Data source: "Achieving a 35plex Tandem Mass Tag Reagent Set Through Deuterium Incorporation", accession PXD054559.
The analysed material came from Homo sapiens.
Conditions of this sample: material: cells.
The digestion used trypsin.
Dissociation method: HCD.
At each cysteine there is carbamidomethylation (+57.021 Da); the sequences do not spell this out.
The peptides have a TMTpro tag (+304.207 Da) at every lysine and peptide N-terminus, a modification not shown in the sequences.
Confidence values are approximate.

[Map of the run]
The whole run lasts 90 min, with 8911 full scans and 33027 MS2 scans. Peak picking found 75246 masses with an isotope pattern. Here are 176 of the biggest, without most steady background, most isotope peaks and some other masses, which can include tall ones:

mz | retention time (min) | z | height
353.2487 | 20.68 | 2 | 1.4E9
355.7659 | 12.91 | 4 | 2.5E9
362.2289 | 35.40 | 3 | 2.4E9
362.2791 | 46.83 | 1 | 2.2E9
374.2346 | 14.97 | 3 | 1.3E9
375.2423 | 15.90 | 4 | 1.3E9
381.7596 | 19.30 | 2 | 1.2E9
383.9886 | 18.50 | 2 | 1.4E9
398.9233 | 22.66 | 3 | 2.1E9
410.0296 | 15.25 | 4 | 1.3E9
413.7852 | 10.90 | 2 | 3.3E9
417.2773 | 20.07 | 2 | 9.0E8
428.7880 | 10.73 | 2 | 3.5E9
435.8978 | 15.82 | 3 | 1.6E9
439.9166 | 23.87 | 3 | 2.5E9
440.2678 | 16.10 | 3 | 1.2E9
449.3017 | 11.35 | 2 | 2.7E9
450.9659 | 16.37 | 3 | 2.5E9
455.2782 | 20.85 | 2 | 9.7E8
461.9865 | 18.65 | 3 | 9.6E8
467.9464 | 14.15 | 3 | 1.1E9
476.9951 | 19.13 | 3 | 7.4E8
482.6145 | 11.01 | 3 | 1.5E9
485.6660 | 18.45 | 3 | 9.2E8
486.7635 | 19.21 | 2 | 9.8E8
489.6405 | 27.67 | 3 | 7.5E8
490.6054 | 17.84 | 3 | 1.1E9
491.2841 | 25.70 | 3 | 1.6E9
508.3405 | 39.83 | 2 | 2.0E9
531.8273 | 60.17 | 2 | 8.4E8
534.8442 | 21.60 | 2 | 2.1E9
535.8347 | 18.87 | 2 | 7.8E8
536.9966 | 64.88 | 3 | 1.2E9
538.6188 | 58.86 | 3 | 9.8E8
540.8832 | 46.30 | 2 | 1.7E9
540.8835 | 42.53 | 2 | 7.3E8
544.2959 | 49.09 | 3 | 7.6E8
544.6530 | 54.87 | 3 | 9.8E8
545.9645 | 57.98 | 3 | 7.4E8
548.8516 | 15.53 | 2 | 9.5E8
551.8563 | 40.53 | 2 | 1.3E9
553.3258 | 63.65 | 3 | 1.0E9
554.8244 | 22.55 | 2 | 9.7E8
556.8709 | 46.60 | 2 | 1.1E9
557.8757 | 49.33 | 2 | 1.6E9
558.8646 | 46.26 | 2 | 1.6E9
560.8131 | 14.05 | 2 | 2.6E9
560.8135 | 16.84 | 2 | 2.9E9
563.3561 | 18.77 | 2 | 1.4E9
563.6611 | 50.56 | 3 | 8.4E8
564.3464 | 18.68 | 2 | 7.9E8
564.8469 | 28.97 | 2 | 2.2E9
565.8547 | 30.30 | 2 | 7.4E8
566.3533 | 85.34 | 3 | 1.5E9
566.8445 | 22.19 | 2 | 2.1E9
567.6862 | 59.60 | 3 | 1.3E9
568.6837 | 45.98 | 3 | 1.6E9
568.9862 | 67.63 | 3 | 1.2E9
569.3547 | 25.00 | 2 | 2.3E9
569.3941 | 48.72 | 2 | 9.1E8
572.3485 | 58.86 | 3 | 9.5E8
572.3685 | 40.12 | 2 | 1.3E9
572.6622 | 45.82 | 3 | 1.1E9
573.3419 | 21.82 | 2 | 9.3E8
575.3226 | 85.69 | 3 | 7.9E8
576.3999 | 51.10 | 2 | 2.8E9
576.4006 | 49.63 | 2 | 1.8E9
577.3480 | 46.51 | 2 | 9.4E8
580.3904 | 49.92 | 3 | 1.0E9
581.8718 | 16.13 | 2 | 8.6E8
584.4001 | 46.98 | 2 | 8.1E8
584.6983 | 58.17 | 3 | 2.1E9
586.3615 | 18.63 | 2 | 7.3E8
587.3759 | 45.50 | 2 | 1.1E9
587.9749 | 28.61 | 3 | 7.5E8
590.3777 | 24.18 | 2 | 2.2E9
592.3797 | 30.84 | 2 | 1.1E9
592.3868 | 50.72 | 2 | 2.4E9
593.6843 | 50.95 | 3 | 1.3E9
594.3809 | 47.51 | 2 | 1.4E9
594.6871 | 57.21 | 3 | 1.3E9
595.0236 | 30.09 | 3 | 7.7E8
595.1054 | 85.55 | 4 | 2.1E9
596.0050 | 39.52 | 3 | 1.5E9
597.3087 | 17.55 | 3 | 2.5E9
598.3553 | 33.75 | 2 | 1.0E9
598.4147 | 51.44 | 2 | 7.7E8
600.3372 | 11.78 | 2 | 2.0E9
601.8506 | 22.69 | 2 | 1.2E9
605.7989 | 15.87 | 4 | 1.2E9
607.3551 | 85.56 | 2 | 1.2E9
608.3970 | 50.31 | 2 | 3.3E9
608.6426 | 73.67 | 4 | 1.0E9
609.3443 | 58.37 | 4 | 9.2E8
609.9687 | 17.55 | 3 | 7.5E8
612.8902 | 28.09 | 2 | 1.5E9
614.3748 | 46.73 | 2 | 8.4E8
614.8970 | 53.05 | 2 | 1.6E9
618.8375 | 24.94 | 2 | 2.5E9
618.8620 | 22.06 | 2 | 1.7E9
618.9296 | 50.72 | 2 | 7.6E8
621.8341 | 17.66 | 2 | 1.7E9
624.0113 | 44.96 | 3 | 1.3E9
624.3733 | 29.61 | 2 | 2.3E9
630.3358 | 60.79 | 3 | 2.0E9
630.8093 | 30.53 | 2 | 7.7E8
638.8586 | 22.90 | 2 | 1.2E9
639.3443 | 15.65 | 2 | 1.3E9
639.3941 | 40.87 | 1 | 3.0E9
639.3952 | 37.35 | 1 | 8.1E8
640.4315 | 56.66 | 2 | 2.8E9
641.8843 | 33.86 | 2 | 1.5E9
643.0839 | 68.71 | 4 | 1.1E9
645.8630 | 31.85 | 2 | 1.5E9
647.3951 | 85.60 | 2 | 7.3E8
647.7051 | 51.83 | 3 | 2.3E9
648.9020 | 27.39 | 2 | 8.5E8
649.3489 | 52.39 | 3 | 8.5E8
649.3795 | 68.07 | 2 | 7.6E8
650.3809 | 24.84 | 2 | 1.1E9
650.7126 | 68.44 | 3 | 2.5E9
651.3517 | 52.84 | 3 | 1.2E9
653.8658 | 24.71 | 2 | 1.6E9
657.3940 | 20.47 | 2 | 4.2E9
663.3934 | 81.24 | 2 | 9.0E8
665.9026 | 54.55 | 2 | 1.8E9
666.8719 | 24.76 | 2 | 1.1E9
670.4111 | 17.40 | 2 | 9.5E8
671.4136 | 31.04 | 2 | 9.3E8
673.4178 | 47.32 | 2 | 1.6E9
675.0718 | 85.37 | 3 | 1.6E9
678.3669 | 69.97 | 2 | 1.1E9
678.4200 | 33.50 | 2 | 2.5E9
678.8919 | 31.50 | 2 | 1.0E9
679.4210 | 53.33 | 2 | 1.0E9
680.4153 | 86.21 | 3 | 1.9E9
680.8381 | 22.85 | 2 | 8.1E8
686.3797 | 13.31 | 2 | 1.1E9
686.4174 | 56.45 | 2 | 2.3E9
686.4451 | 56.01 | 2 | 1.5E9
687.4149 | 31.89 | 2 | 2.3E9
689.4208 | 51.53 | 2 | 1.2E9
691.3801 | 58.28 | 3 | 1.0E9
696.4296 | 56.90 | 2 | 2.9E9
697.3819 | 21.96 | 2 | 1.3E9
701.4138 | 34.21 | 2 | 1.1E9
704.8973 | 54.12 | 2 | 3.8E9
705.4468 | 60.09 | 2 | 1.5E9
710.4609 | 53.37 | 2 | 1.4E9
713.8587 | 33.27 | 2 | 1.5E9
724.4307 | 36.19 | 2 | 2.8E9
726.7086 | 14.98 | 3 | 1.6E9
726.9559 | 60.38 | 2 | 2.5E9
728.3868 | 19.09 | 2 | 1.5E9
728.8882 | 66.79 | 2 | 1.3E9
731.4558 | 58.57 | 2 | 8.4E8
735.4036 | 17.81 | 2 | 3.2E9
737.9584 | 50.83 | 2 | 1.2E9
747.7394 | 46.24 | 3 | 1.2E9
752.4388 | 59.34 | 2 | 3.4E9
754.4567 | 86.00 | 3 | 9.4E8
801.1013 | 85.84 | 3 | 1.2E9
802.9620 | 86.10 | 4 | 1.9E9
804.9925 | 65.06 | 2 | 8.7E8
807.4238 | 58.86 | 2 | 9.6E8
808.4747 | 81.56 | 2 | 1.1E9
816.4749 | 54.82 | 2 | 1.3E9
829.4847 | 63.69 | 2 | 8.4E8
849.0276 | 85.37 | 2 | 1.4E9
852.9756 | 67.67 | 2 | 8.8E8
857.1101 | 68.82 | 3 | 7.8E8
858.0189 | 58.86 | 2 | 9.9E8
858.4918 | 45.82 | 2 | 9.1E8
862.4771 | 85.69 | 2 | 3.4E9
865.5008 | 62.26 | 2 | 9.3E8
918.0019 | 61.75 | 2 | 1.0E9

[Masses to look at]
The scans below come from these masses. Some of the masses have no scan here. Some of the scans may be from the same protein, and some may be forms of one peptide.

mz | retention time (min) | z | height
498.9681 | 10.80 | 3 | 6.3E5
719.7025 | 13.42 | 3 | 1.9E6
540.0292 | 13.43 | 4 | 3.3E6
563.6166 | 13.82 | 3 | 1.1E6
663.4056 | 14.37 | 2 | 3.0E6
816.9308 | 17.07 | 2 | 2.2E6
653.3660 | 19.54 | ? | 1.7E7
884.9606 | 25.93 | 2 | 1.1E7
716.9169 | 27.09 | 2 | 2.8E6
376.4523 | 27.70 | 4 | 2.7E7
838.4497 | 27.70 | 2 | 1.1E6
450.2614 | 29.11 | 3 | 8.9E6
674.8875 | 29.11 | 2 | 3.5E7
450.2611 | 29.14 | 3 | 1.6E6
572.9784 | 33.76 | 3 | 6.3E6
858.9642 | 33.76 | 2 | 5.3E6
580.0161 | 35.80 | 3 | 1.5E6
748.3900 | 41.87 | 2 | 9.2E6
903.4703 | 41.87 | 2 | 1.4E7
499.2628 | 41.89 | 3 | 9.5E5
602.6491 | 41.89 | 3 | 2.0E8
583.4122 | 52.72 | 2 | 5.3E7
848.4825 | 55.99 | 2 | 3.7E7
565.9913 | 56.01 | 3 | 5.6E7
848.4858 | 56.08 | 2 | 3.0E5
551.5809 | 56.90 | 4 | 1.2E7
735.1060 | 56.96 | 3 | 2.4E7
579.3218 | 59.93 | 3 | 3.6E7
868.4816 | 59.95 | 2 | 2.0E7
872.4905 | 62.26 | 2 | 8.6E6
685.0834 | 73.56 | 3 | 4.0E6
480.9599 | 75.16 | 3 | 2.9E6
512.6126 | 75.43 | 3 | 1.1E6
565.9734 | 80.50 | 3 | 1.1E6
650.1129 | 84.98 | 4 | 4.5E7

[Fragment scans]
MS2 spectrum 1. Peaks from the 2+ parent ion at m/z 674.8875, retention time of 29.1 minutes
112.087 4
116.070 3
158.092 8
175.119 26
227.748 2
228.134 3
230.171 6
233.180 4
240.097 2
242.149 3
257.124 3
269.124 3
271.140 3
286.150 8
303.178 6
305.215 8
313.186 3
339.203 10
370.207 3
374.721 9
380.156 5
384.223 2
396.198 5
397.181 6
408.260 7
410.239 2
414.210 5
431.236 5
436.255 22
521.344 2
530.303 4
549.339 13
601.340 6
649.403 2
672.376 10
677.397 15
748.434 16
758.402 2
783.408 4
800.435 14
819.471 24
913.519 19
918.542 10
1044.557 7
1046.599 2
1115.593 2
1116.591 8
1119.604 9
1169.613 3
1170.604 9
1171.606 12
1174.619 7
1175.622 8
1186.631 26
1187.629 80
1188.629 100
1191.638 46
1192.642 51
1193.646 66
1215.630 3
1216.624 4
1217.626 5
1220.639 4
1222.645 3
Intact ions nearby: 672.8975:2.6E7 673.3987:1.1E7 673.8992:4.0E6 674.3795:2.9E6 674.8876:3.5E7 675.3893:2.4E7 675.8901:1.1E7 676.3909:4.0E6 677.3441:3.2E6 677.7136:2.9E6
Leading candidate: MIQAAVQQR, confident
Marked peaks: 175.12: y1, 303.18: y2, 431.24: y3, 530.30: y4, 601.34: y5, 672.38: y6, 800.44: y7, 913.52: y8, 436.26: b1, 549.34: b2, 677.40: b3, 748.43: b4, 819.47: b5, 918.54: b6, 1046.60: b7, 158.09: y1-NH3, 286.15: y2-NH3, 414.21: y3-NH3, 783.41: y7-NH3, 408.26: a1, 521.34: a2, 649.40: a3, 242.15: internal-AAV, 271.14: internal-QAA, 313.19: internal-IQA, 370.21: internal-QAAV, 384.22: internal-IQAA, 112.09: immonium R-NH3, 305.22: tag ion

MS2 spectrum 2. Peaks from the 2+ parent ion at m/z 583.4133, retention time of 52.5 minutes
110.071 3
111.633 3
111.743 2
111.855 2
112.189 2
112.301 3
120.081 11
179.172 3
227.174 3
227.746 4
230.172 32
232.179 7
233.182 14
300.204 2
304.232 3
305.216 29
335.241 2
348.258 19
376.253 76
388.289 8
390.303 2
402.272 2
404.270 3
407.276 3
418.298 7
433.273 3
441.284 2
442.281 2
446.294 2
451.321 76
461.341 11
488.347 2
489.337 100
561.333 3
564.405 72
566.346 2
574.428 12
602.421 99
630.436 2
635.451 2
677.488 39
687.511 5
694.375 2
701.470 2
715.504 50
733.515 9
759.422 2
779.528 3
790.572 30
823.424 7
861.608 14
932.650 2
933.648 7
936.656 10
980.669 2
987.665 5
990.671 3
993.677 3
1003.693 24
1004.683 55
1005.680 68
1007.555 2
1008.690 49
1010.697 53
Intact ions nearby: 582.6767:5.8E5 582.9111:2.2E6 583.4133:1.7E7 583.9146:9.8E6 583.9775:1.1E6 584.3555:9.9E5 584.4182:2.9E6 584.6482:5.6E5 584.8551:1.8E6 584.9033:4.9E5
Leading candidate: unidentified

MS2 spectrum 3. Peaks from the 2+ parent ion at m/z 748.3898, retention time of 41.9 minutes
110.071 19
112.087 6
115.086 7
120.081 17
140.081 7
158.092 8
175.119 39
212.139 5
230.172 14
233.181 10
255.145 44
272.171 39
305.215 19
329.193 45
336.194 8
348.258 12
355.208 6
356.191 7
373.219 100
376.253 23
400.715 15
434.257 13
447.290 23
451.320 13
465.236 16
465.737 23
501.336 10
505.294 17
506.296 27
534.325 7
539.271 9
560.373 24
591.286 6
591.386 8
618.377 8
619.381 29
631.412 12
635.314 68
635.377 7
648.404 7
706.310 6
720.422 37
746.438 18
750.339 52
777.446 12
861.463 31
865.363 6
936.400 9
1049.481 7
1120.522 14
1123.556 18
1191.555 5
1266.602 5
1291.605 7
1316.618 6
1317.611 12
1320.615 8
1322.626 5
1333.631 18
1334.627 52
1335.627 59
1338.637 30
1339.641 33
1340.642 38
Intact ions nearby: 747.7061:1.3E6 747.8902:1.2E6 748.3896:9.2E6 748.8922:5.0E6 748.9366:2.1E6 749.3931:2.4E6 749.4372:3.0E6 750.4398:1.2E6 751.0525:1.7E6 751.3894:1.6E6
Leading candidate: AALADDFDTPR, confident
Marked peaks: 175.12: y1, 272.17: y2, 373.22: y3, 635.31: y5, 750.34: y6, 865.36: y7, 936.40: y8, 1049.48: y9, 1120.52: y10, 376.25: b1, 447.29: b2, 560.37: b3, 631.41: b4, 746.44: b5, 861.46: b6, 1123.56: b8, 158.09: y1-NH3, 255.15: y2-NH3, 355.21: y3-H2O, 356.19: y3-NH3, 348.26: a1, 112.09: immonium R-NH3, 120.08: immonium F, 305.22: tag ion

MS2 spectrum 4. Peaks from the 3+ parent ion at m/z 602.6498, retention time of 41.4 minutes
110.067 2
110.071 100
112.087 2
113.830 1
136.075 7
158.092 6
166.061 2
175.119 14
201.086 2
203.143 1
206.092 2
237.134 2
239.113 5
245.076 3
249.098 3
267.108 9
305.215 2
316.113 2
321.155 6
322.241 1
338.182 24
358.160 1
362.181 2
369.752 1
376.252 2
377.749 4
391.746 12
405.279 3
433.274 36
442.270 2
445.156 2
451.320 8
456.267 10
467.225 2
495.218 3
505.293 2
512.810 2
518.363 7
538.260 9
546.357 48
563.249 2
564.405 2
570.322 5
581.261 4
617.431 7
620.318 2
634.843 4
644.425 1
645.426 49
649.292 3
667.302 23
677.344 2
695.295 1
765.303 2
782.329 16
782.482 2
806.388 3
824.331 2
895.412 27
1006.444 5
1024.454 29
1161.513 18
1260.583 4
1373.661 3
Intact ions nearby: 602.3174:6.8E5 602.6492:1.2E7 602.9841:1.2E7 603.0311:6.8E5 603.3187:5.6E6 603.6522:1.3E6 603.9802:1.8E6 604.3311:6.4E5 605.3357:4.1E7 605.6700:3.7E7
Leading candidate: QLVHELDEAEYR, confident
Marked peaks: 175.12: y1, 338.18: y2, 467.23: y3, 538.26: y4, 667.30: y5, 782.33: y6, 895.41: y7, 1024.45: y8, 1161.51: y9, 581.26: y9^2, 1260.58: y10, 1373.66: y11, 433.27: b1, 546.36: b2, 645.43: b3, 782.48: b4, 391.75: b4^2, 456.27: b5^2, 512.81: b6^2, 570.32: b7^2, 634.84: b8^2, 158.09: y1-NH3, 321.16: y2-NH3, 649.29: y5-H2O, 765.30: y6-NH3, 1006.44: y8-H2O, 405.28: a1, 518.36: a2, 617.43: a3, 201.09: internal-EA, 237.13: internal-VH, 239.11: internal-HE-CO, 245.08: internal-DE, 249.10: internal-HE-H2O, 267.11: internal-HE, 316.11: internal-DEA, 358.16: internal-ELD, 445.16: internal-DEAE, 495.22: internal-HELD, 110.07: immonium H, 112.09: immonium R-NH3, 136.08: immonium Y, 305.22: tag ion

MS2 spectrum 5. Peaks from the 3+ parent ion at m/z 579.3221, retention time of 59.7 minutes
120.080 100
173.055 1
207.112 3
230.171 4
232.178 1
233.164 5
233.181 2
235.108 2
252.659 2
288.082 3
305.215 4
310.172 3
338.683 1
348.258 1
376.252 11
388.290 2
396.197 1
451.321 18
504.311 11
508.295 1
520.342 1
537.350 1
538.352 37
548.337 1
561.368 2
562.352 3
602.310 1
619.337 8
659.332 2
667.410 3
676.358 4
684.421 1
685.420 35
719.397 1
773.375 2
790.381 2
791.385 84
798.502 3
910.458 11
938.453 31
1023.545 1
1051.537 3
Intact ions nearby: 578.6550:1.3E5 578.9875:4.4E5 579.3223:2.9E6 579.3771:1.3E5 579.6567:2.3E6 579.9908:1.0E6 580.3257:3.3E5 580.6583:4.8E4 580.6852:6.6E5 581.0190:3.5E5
Leading candidate: AQDGDFIFSK, confident
Marked peaks: 451.32: y1, 538.35: y2, 685.42: y3, 798.50: y4, 376.25: b1, 504.31: b2, 619.34: b3, 676.36: b4, 791.39: b5, 938.45: b6, 1051.54: b7, 520.34: y2-H2O, 667.41: y3-H2O, 602.31: b3-NH3, 659.33: b4-NH3, 773.38: b5-H2O, 348.26: a1, 910.46: a6, 1023.55: a7, 173.06: internal-DG, 207.11: internal-FS-CO, 235.11: internal-FS, 288.08: internal-DGD, 120.08: immonium F, 305.22: tag ion

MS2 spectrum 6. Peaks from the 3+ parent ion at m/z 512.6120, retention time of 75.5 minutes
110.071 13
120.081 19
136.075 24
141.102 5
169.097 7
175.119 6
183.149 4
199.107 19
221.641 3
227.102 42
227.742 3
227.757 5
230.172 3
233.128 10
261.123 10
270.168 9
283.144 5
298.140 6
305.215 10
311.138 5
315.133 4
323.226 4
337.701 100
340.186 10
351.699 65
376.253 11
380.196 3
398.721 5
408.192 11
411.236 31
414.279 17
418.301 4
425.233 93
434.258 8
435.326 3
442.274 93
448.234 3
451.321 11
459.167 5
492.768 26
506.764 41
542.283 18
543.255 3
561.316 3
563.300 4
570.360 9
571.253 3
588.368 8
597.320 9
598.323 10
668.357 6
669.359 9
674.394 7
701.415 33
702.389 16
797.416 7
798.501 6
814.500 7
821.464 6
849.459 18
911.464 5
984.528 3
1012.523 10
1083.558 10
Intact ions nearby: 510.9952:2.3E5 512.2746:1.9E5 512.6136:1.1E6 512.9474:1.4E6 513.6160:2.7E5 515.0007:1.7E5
Leading candidate: none found

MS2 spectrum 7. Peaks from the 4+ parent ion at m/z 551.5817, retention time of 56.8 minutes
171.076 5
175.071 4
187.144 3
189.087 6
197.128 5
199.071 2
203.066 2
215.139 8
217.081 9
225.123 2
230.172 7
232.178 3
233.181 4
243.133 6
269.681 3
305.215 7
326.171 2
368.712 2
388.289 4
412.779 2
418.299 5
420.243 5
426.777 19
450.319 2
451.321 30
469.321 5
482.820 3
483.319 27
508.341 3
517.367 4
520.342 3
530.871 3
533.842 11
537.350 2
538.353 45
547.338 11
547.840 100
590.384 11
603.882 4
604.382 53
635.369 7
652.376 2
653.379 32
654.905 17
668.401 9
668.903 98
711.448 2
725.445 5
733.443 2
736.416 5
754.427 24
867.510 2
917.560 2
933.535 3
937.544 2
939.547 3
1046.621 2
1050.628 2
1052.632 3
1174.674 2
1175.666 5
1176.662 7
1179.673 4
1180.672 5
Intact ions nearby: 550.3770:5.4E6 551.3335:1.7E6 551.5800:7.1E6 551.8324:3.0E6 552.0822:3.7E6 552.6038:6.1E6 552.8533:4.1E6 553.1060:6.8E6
Leading candidate: DKLELEITDSK, confident
Marked peaks: 451.32: y1, 538.35: y2, 269.68: y2^2, 653.38: y3, 754.43: y4, 867.51: y5, 420.24: b1, 426.78: b2^2, 483.32: b3^2, 547.84: b4^2, 604.38: b5^2, 668.90: b6^2, 725.45: b7^2, 520.34: y2-H2O, 635.37: y3-H2O, 736.42: y4-H2O, 368.71: y4-H2O^2, 175.07: internal-DS-CO, 187.14: internal-IT-CO, 189.09: internal-TD-CO, 197.13: internal-IT-H2O, 199.07: internal-TD-H2O, 203.07: internal-DS, 215.14: internal-IT, 217.08: internal-TD, 225.12: internal-LE-H2O, 243.13: internal-LE, 305.22: tag ion

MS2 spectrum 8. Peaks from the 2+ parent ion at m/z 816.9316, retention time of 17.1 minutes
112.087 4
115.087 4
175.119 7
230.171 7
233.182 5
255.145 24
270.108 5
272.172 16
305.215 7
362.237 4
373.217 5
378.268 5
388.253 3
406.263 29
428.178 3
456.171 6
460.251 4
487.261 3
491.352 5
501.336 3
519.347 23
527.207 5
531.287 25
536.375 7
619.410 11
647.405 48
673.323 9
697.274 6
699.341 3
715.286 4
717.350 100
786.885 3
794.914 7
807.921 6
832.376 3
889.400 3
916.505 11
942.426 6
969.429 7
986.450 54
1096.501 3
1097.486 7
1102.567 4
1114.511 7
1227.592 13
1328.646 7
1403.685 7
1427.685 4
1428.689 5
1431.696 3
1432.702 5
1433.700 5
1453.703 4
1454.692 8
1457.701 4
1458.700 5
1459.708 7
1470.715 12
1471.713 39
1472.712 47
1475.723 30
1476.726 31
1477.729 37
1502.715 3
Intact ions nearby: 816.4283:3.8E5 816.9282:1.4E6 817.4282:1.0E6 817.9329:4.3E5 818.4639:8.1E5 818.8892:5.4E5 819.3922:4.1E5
Leading candidate: TLQPGDGEASTPR, confident
Marked peaks: 175.12: y1, 272.17: y2, 373.22: y3, 460.25: y4, 531.29: y5, 717.35: y7, 832.38: y8, 889.40: y9, 986.45: y10, 1114.51: y11, 1227.59: y12, 406.26: b1, 519.35: b2, 647.41: b3, 916.51: b6, 1102.57: b8, 255.15: y2-NH3, 699.34: y7-H2O, 969.43: y10-NH3, 1096.50: y11-H2O, 1097.49: y11-NH3, 501.34: b2-H2O, 378.27: a1, 491.35: a2, 619.41: a3, 807.92: p-H2O^2, 270.11: internal-PGD, 456.17: internal-PGDGE, 527.21: internal-PGDGEA, 112.09: immonium R-NH3, 305.22: tag ion

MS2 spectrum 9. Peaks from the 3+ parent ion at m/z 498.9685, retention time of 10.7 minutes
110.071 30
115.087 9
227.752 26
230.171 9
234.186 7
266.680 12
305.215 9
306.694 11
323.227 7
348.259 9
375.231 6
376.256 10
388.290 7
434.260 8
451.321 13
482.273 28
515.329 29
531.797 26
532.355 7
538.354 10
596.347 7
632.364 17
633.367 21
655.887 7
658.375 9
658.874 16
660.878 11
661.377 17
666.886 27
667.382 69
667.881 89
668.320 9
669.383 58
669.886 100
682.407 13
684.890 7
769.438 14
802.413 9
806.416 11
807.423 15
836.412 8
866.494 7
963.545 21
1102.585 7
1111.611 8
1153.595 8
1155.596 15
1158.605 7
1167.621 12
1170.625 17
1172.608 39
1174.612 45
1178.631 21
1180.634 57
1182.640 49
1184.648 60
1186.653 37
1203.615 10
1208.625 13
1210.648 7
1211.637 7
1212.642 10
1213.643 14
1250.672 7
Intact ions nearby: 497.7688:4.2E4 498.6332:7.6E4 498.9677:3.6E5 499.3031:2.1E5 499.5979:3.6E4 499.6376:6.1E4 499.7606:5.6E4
Leading candidate: ARPPSGSSK, probable
Marked peaks: 451.32: y1, 538.35: y2, 682.41: y4, 769.44: y5, 866.49: y6, 963.55: y7, 482.27: y7^2, 376.26: b1, 532.36: b2, 266.68: b2^2, 515.33: b2-NH3, 306.69: b3-NH3^2, 348.26: a1, 305.22: tag ion

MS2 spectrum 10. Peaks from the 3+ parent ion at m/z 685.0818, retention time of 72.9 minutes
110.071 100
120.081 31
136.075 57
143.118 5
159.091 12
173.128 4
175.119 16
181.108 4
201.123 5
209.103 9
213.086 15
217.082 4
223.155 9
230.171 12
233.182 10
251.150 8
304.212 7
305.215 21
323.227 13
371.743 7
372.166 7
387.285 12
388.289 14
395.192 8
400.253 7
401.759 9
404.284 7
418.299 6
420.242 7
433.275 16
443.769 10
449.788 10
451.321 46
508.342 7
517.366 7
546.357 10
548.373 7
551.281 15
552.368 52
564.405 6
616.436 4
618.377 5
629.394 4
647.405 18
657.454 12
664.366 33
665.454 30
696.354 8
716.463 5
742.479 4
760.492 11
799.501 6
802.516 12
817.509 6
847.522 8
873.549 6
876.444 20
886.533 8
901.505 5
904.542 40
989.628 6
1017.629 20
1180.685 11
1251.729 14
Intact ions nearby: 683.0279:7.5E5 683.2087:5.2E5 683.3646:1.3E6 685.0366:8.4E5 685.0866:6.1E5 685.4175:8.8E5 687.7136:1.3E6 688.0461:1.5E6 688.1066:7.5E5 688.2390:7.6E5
Leading candidate: QLTLSGIYAHITK, confident
Marked peaks: 451.32: y1, 552.37: y2, 665.45: y3, 802.52: y4, 401.76: y4^2, 873.55: y5, 433.28: b1, 546.36: b2, 647.41: b3, 760.49: b4, 847.52: b5, 904.54: b6, 1017.63: b7, 1180.69: b8, 1251.73: b9, 629.39: b3-H2O, 742.48: b4-H2O, 886.53: b6-H2O, 989.63: a7, 173.13: internal-LS-CO, 181.11: internal-AH-CO, 201.12: internal-LS, 209.10: internal-AH, 223.16: internal-HI-CO, 251.15: internal-HI, 372.17: internal-YAH, 110.07: immonium H, 136.08: immonium Y, 305.22: tag ion

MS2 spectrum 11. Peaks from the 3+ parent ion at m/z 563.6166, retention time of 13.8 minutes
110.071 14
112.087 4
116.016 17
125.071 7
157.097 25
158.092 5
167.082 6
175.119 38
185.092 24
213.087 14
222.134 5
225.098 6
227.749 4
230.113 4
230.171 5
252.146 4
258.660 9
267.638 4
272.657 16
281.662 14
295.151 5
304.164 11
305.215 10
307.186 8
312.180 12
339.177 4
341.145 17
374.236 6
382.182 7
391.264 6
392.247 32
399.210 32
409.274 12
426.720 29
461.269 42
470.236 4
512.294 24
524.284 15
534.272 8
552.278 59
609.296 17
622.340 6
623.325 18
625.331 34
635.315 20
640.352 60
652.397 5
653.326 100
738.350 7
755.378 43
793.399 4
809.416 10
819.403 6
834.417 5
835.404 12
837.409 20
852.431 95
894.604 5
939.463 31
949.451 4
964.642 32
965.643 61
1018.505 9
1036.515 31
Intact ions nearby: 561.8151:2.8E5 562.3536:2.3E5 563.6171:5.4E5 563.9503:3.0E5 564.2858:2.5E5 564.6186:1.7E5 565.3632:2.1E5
Leading candidate: SCTPSPDQISHR, confident
Marked peaks: 175.12: y1, 312.18: y2, 399.21: y3, 512.29: y4, 640.35: y5, 755.38: y6, 852.43: y7, 426.72: y7^2, 939.46: y8, 470.24: y8^2, 1036.52: y9, 392.25: b1, 552.28: b2, 653.33: b3, 837.41: b5, 158.09: y1-NH3, 295.15: y2-NH3, 382.18: y3-NH3, 622.34: y5-H2O, 623.33: y5-NH3, 738.35: y6-NH3, 834.42: y7-H2O, 835.40: y7-NH3, 1018.51: y9-H2O, 534.27: b2-H2O, 635.32: b3-H2O, 819.40: b5-H2O, 524.28: a2, 625.33: a3, 809.42: a5, 157.10: internal-PS-CO, 167.08: internal-PS-H2O, 185.09: internal-PS, 213.09: internal-PD, 225.10: internal-SH, 341.15: internal-PDQ, 110.07: immonium H, 112.09: immonium R-NH3, 305.22: tag ion

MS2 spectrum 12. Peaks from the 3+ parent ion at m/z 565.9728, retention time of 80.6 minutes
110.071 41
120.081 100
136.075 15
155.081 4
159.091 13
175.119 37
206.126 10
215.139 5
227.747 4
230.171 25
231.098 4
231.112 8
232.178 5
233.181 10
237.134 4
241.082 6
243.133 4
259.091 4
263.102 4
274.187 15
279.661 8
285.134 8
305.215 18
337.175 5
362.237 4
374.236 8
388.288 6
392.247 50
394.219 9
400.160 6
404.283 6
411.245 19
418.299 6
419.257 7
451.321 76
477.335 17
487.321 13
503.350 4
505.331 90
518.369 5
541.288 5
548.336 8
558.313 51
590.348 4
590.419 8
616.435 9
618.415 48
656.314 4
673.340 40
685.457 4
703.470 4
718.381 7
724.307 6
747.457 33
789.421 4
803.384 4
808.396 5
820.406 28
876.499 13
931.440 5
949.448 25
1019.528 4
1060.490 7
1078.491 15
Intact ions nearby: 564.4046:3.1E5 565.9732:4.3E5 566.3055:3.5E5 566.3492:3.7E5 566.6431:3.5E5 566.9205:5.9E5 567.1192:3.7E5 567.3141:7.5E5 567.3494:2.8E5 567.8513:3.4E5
Leading candidate: SLLEEFDFHVR, confident
Marked peaks: 175.12: y1, 274.19: y2, 411.25: y3, 206.13: y3^2, 558.31: y4, 279.66: y4^2, 673.34: y5, 337.18: y5^2, 820.41: y6, 949.45: y7, 1078.49: y8, 392.25: b1, 505.33: b2, 618.42: b3, 747.46: b4, 876.50: b5, 394.22: y3-NH3, 541.29: y4-NH3, 656.31: y5-NH3, 803.38: y6-NH3, 931.44: y7-H2O, 1060.49: y8-H2O, 487.32: b2-H2O, 477.34: a2, 590.42: a3, 215.14: internal-LE-CO, 231.10: internal-EE-CO, 237.13: internal-HV, 241.08: internal-EE-H2O, 243.13: internal-LE, 259.09: internal-EE, 263.10: internal-FD, 285.13: internal-FH, 400.16: internal-DFH, 110.07: immonium H, 120.08: immonium F, 305.22: tag ion

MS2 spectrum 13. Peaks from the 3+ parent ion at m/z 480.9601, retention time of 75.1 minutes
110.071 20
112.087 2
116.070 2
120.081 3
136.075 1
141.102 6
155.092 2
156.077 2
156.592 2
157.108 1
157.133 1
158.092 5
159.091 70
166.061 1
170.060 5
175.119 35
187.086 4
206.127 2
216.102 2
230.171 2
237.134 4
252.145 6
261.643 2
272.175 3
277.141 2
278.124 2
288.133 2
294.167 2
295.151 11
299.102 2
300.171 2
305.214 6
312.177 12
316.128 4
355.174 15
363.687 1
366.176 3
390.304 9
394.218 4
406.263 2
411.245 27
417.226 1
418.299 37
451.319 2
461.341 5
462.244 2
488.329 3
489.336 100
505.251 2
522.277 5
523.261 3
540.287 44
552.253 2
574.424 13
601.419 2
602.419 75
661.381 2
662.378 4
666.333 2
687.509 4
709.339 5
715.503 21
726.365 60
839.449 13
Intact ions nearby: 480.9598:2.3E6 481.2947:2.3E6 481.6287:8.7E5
Leading candidate: LALLWEVHR, confident
Marked peaks: 175.12: y1, 312.18: y2, 156.59: y2^2, 411.25: y3, 206.13: y3^2, 540.29: y4, 726.37: y5, 363.69: y5^2, 839.45: y6, 418.30: b1, 489.34: b2, 602.42: b3, 715.50: b4, 157.11: y1-H2O, 158.09: y1-NH3, 294.17: y2-H2O, 295.15: y2-NH3, 394.22: y3-NH3, 522.28: y4-H2O, 523.26: y4-NH3, 261.64: y4-H2O^2, 709.34: y5-NH3, 355.17: y5-NH3^2, 390.30: a1, 461.34: a2, 574.42: a3, 687.51: a4, 237.13: internal-VH, 272.18: internal-LW-CO, 288.13: internal-WE-CO, 300.17: internal-LW, 316.13: internal-WE, 366.18: internal-EVH, 552.25: internal-WEVH, 110.07: immonium H, 112.09: immonium R-NH3, 159.09: immonium W, 305.21: tag ion

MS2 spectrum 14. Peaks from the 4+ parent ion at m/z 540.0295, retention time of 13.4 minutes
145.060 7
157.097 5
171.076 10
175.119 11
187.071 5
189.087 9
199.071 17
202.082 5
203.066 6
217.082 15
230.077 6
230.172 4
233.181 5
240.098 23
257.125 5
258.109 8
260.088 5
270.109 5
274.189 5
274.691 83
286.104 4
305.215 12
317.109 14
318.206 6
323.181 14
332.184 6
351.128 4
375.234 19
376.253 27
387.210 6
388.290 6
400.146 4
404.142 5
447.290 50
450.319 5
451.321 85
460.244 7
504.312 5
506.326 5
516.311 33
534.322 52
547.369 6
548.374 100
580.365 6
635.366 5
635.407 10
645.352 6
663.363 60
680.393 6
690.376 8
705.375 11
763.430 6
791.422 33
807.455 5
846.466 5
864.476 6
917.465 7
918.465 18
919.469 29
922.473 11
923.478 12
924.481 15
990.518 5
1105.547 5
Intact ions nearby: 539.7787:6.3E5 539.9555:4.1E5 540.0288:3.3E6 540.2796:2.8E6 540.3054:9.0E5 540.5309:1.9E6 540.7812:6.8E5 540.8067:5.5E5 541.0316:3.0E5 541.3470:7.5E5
Leading candidate: AASEQQADTSGGDSPK, confident
Marked peaks: 451.32: y1, 548.37: y2, 274.69: y2^2, 635.41: y3, 318.21: y3^2, 807.46: y5, 864.48: y6, 376.25: b1, 447.29: b2, 534.32: b3, 663.36: b4, 791.42: b5, 990.52: b7, 1105.55: b8, 846.47: y6-H2O, 516.31: b3-H2O, 645.35: b4-H2O, 506.33: a3, 635.37: a4, 763.43: a5, 145.06: internal-SG, 171.08: internal-TS-H2O, 187.07: internal-AD, 189.09: internal-TS, 199.07: internal-SE-H2O, 202.08: internal-SGG, 203.07: internal-DS, 217.08: internal-SE, 230.08: internal-GGD, 240.10: internal-EQ-H2O, 257.13: internal-QQ, 258.11: internal-EQ, 260.09: internal-GDS, 317.11: internal-SGGD, 305.22: tag ion

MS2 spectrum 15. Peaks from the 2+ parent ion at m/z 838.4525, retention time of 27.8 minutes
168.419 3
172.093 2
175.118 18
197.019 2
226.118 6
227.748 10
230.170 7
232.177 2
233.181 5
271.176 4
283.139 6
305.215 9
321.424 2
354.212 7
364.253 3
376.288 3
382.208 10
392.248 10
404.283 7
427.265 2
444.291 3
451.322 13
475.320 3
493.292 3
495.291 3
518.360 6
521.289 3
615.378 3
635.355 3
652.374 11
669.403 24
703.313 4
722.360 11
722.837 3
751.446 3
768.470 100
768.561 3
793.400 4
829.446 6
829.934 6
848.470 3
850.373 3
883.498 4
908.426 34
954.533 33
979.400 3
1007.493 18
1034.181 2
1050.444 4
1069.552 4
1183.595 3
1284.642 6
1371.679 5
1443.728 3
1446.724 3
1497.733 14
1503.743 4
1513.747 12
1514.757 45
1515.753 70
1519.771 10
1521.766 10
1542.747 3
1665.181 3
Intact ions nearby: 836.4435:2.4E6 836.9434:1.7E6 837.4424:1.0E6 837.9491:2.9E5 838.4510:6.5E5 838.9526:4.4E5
Leading candidate: STNDADVPQGVIR, confident
Marked peaks: 175.12: y1, 444.29: y4, 669.40: y6, 768.47: y7, 883.50: y8, 954.53: y9, 1069.55: y10, 1183.60: y11, 1284.64: y12, 392.25: b1, 493.29: b2, 722.36: b4, 793.40: b5, 908.43: b6, 1007.49: b7, 271.18: y2-NH3, 427.27: y4-NH3, 652.37: y6-NH3, 751.45: y7-NH3, 1371.68: b11-NH3, 364.25: a1, 829.45: p-H2O^2, 829.93: p-NH3^2, 226.12: internal-PQ, 283.14: internal-PQG, 382.21: internal-VPQG, 495.29: internal-PQGVI, 305.22: tag ion

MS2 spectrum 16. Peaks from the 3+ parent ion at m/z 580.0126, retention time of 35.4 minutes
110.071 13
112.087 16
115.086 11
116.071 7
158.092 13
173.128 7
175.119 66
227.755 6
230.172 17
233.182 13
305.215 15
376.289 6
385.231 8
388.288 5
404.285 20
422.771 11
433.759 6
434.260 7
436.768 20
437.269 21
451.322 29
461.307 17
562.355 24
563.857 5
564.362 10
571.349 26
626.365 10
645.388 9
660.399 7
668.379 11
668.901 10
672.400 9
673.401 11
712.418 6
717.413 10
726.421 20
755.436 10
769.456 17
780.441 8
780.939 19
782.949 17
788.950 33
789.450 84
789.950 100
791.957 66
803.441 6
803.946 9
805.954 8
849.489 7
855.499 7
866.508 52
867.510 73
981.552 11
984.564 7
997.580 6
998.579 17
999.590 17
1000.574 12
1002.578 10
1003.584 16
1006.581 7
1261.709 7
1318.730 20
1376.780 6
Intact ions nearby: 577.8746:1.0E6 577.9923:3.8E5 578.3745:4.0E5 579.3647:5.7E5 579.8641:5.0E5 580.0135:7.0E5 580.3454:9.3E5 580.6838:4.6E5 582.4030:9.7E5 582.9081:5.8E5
Leading candidate: VGPSARPPPSLSLR, confident
Marked peaks: 175.12: y1, 672.40: y6, 769.46: y7, 385.23: y7^2, 866.51: y8, 433.76: y8^2, 404.29: b1, 461.31: b2, 645.39: b4, 436.77: b6^2, 158.09: y1-NH3, 849.49: y8-NH3, 855.50: b6-NH3, 673.40: b11-H2O^2, 717.41: b12-NH3^2, 376.29: a1, 112.09: immonium R-NH3, 305.22: tag ion, 437.27: b6^2 iso1

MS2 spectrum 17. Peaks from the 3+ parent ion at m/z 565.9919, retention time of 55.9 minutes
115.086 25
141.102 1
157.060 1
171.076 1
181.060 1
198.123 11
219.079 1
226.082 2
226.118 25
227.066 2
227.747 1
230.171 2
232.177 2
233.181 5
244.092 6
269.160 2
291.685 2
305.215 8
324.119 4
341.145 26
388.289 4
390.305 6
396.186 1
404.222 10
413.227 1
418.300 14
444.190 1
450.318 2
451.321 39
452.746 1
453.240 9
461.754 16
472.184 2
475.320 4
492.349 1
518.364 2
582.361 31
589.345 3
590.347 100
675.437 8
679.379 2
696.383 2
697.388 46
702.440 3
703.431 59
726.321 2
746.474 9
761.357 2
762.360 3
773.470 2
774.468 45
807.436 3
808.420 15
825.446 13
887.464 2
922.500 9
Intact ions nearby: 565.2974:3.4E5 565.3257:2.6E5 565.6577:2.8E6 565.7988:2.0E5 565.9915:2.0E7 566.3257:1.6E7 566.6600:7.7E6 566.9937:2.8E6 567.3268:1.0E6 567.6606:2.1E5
Leading candidate: IGDLAPQDMK, confident
Marked peaks: 451.32: y1, 582.36: y2, 291.69: y2^2, 697.39: y3, 825.45: y4, 413.23: y4^2, 922.50: y5, 461.75: y5^2, 418.30: b1, 475.32: b2, 590.35: b3, 703.43: b4, 774.47: b5, 679.38: y3-H2O, 807.44: y4-H2O, 808.42: y4-NH3, 404.22: y4-H2O^2, 452.75: y5-H2O^2, 453.24: y5-NH3^2, 390.31: a1, 675.44: a4, 746.47: a5, 198.12: internal-PQ-CO, 226.12: internal-PQ, 244.09: internal-QD, 341.15: internal-PQD, 472.18: internal-PQDM, 305.22: tag ion

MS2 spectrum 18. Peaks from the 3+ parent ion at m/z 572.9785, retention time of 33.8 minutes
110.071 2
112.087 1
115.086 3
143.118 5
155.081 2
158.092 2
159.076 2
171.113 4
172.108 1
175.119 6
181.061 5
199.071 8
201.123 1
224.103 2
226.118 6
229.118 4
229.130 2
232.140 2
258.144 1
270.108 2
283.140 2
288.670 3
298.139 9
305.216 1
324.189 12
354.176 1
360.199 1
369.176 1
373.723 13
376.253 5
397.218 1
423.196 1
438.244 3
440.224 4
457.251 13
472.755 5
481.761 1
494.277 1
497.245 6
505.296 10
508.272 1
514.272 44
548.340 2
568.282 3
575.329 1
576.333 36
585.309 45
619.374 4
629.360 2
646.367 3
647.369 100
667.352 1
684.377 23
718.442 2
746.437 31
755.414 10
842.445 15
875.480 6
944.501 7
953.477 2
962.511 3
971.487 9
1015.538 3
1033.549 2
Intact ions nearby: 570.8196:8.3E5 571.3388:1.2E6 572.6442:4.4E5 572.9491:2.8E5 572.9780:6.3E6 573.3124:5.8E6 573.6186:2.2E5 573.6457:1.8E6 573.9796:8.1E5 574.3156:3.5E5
Leading candidate: AEAAVESAVAGPQGR, confident
Marked peaks: 175.12: y1, 232.14: y2, 360.20: y3, 457.25: y4, 229.13: y4^2, 514.27: y5, 585.31: y6, 684.38: y7, 755.41: y8, 842.45: y9, 971.49: y10, 376.25: b1, 505.30: b2, 576.33: b3, 647.37: b4, 746.44: b5, 875.48: b6, 962.51: b7, 1033.55: b8, 158.09: y1-NH3, 440.22: y4-NH3, 497.25: y5-NH3, 568.28: y6-NH3, 667.35: y7-NH3, 953.48: y10-H2O, 629.36: b4-H2O, 944.50: b7-H2O, 1015.54: b8-H2O, 548.34: a3, 619.37: a4, 718.44: a5, 143.12: internal-AV-CO, 155.08: internal-GP, 159.08: internal-SA, 171.11: internal-AV, 201.12: internal-VE-CO, 226.12: internal-PQ, 229.12: internal-VE, 258.14: internal-SAV, 283.14: internal-GPQ, 354.18: internal-AGPQ, 112.09: immonium R-NH3, 305.22: tag ion

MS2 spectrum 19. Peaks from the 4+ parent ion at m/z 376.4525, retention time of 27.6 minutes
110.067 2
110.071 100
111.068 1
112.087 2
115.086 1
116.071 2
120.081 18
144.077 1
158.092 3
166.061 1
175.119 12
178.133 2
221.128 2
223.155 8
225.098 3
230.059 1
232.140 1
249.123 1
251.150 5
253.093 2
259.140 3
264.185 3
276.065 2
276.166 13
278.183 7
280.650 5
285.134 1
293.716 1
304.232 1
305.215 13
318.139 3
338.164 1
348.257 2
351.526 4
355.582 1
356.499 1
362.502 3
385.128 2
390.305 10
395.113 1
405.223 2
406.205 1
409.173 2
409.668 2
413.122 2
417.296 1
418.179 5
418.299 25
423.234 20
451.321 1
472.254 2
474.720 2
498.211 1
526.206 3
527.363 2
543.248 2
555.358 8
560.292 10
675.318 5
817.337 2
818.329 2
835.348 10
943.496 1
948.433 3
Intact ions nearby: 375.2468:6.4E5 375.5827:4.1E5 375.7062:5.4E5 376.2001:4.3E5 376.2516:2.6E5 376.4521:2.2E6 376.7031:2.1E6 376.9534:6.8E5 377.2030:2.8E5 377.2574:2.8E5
Leading candidate: LHICDHFTR, confident
Marked peaks: 175.12: y1, 276.17: y2, 423.23: y3, 560.29: y4, 280.65: y4^2, 675.32: y5, 338.16: y5^2, 835.35: y6, 418.18: y6^2, 948.43: y7, 474.72: y7^2, 543.25: y8^2, 362.50: y8^3, 418.30: b1, 555.36: b2, 278.18: b2^2, 943.50: b5, 472.25: b5^2, 158.09: y1-NH3, 259.14: y2-NH3, 405.22: y3-H2O, 406.21: y3-NH3, 817.34: y6-H2O, 818.33: y6-NH3, 409.17: y6-H2O^2, 409.67: y6-NH3^2, 390.31: a1, 527.36: a2, 221.13: internal-FT-CO, 223.16: internal-HI-CO, 225.10: internal-DH-CO, 249.12: internal-FT, 251.15: internal-HI, 253.09: internal-DH, 276.07: internal-CD, 285.13: internal-HF, 413.12: internal-CDH, 526.21: internal-HICD, 110.07: immonium H, 112.09: immonium R-NH3, 120.08: immonium F, 305.22: tag ion

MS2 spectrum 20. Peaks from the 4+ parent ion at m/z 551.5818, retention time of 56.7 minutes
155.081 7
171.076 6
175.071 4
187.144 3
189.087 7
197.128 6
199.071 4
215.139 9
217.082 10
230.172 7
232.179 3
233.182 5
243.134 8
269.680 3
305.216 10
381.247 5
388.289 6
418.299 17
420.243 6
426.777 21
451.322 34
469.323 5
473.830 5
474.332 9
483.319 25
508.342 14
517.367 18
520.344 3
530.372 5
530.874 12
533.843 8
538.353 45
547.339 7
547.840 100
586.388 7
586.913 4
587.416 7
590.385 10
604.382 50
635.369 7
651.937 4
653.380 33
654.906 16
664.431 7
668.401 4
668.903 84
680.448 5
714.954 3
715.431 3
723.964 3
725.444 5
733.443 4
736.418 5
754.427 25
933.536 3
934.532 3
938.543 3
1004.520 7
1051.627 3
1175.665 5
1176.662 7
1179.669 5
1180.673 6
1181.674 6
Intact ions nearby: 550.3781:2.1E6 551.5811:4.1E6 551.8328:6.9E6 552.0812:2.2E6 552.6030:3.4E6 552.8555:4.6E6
The same precursor as scan 7 and at about the same time. The peaks in common include scan 7's b5^2, b6^2, b7^2, y1, y2, y2^2, y3 and y4.
Leading candidate: DKLELEITDSK, confident
Marked peaks: 451.32: y1, 538.35: y2, 269.68: y2^2, 653.38: y3, 754.43: y4, 420.24: b1, 426.78: b2^2, 483.32: b3^2, 547.84: b4^2, 604.38: b5^2, 668.90: b6^2, 725.44: b7^2, 520.34: y2-H2O, 635.37: y3-H2O, 736.42: y4-H2O, 187.14: internal-IT-CO, 189.09: internal-TD-CO, 197.13: internal-IT-H2O, 199.07: internal-TD-H2O, 215.14: internal-IT, 217.08: internal-TD, 243.13: internal-LE, 305.22: tag ion

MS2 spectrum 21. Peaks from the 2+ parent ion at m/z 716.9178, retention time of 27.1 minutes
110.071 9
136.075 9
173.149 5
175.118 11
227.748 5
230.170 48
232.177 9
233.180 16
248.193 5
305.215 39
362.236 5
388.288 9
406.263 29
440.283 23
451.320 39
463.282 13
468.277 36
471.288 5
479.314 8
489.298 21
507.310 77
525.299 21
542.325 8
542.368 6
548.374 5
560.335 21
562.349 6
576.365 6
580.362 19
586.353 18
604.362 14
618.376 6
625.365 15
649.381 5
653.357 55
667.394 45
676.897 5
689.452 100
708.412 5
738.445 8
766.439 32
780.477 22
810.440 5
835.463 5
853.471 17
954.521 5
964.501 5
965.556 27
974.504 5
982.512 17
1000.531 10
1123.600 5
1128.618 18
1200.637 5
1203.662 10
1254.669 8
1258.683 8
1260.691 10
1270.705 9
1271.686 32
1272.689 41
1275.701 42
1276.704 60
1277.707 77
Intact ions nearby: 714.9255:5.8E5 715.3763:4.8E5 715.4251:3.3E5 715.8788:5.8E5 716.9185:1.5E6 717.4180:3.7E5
Leading candidate: YGQLSEK, confident
Marked peaks: 451.32: y1, 580.36: y2, 667.39: y3, 780.48: y4, 965.56: y6, 468.28: b1, 525.30: b2, 653.36: b3, 766.44: b4, 853.47: b5, 982.51: b6, 562.35: y2-H2O, 649.38: y3-H2O, 835.46: b5-H2O, 964.50: b6-H2O, 440.28: a1, 625.37: a3, 738.45: a4, 954.52: a6, 136.08: immonium Y, 305.22: tag ion

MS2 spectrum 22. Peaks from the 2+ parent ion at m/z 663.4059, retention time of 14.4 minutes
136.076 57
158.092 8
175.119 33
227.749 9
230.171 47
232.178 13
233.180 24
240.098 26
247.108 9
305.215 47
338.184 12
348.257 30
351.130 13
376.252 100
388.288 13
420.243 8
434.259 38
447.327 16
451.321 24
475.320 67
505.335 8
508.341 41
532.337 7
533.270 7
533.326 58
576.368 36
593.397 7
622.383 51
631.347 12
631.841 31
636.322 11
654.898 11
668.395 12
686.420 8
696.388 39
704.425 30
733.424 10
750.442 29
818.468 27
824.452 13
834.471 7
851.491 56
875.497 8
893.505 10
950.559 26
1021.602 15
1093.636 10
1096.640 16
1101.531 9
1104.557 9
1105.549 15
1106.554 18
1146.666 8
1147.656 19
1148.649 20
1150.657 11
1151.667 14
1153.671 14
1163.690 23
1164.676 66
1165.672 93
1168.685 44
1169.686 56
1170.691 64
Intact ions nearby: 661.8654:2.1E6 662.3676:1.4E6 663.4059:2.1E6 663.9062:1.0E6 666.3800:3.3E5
Leading candidate: AVTQNGK, confident
Marked peaks: 451.32: y1, 508.34: y2, 622.38: y3, 750.44: y4, 851.49: y5, 950.56: y6, 376.25: b1, 475.32: b2, 576.37: b3, 704.43: b4, 818.47: b5, 875.50: b6, 834.47: y5-NH3, 686.42: b4-H2O, 348.26: a1, 447.33: a2, 654.90: p-NH3^2, 305.22: tag ion

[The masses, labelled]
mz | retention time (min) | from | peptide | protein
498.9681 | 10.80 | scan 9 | ARPPSGSSK | ZC3HAV1
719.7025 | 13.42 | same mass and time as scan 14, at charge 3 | AASEQQADTSGGDSPK | FOXK1
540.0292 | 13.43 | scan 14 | AASEQQADTSGGDSPK | FOXK1
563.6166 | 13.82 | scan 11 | SCTPSPDQISHR | ZC3HAV1
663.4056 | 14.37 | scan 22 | AVTQNGK | FOXK1
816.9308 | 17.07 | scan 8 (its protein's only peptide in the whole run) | TLQPGDGEASTPR | MEGF8 (rests on one peptide)
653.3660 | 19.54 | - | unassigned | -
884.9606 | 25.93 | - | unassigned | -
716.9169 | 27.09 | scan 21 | YGQLSEK | PDCD5
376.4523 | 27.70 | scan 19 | LHICDHFTR | ZC3HAV1
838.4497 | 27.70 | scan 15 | STNDADVPQGVIR | ARHGAP18
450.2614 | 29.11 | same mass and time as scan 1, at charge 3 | MIQAAVQQR | SHPK
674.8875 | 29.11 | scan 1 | MIQAAVQQR | SHPK
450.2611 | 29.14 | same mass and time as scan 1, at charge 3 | MIQAAVQQR | SHPK
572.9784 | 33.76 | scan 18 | AEAAVESAVAGPQGR | SHPK
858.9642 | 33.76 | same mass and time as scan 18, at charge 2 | AEAAVESAVAGPQGR | SHPK
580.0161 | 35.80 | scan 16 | VGPSARPPPSLSLR | PTGFRN
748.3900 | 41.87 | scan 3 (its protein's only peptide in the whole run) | AALADDFDTPR | CARS2 (rests on one peptide)
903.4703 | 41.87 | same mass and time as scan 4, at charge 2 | QLVHELDEAEYR | PSME1
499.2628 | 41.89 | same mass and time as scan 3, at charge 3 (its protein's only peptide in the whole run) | AALADDFDTPR | CARS2 (rests on one peptide)
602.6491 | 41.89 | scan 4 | QLVHELDEAEYR | PSME1
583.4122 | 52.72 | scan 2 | unassigned | -
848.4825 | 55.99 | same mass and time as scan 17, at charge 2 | IGDLAPQDMK | ARHGAP18
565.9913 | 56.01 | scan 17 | IGDLAPQDMK | ARHGAP18
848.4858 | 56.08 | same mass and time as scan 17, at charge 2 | IGDLAPQDMK | ARHGAP18
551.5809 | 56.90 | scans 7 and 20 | DKLELEITDSK | USO1
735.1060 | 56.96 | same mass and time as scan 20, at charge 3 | DKLELEITDSK | USO1
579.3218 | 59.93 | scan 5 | AQDGDFIFSK | PTGFRN
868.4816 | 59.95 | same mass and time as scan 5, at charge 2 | AQDGDFIFSK | PTGFRN
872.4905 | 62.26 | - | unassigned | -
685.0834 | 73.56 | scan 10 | QLTLSGIYAHITK | FOXK1
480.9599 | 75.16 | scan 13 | LALLWEVHR | PTGFRN
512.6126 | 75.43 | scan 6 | unassigned | -
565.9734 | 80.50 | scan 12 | SLLEEFDFHVR | USO1
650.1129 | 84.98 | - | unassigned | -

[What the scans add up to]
- Scans 1 and 18: 2 peptides of Sedoheptulokinase (SHPK, Q9UHJ6). These scans cover residues 44-58 and 354-362 of its 478 residues.
- Scans 5, 13 and 16: 3 peptides of Prostaglandin F2 receptor negative regulator (PTGFRN, Q9P2B2). These scans cover residues 147-160, 181-189 and 483-492 of its 879 residues.
- Scans 7, 12 and 20: 2 peptides of General vesicular transport factor p115 (USO1, O60763). These scans cover residues 129-139 and 893-903 of its 962 residues.
- Scans 9, 11 and 19: 3 peptides of Zinc finger CCCH-type antiviral protein 1 (ZC3HAV1, Q7Z2W4). These scans cover residues 171-179, 271-282 and 306-314 of its 902 residues.
- Scans 10, 14 and 22: 3 peptides of Forkhead box protein K1 (FOXK1, P85037). These scans cover residues 286-301, 325-337 and 621-627 of its 733 residues.
- Scans 15 and 17: 2 peptides of Rho GTPase-activating protein 18 (ARHGAP18, Q8N392). These scans cover residues 276-285 and 568-580 of its 663 residues.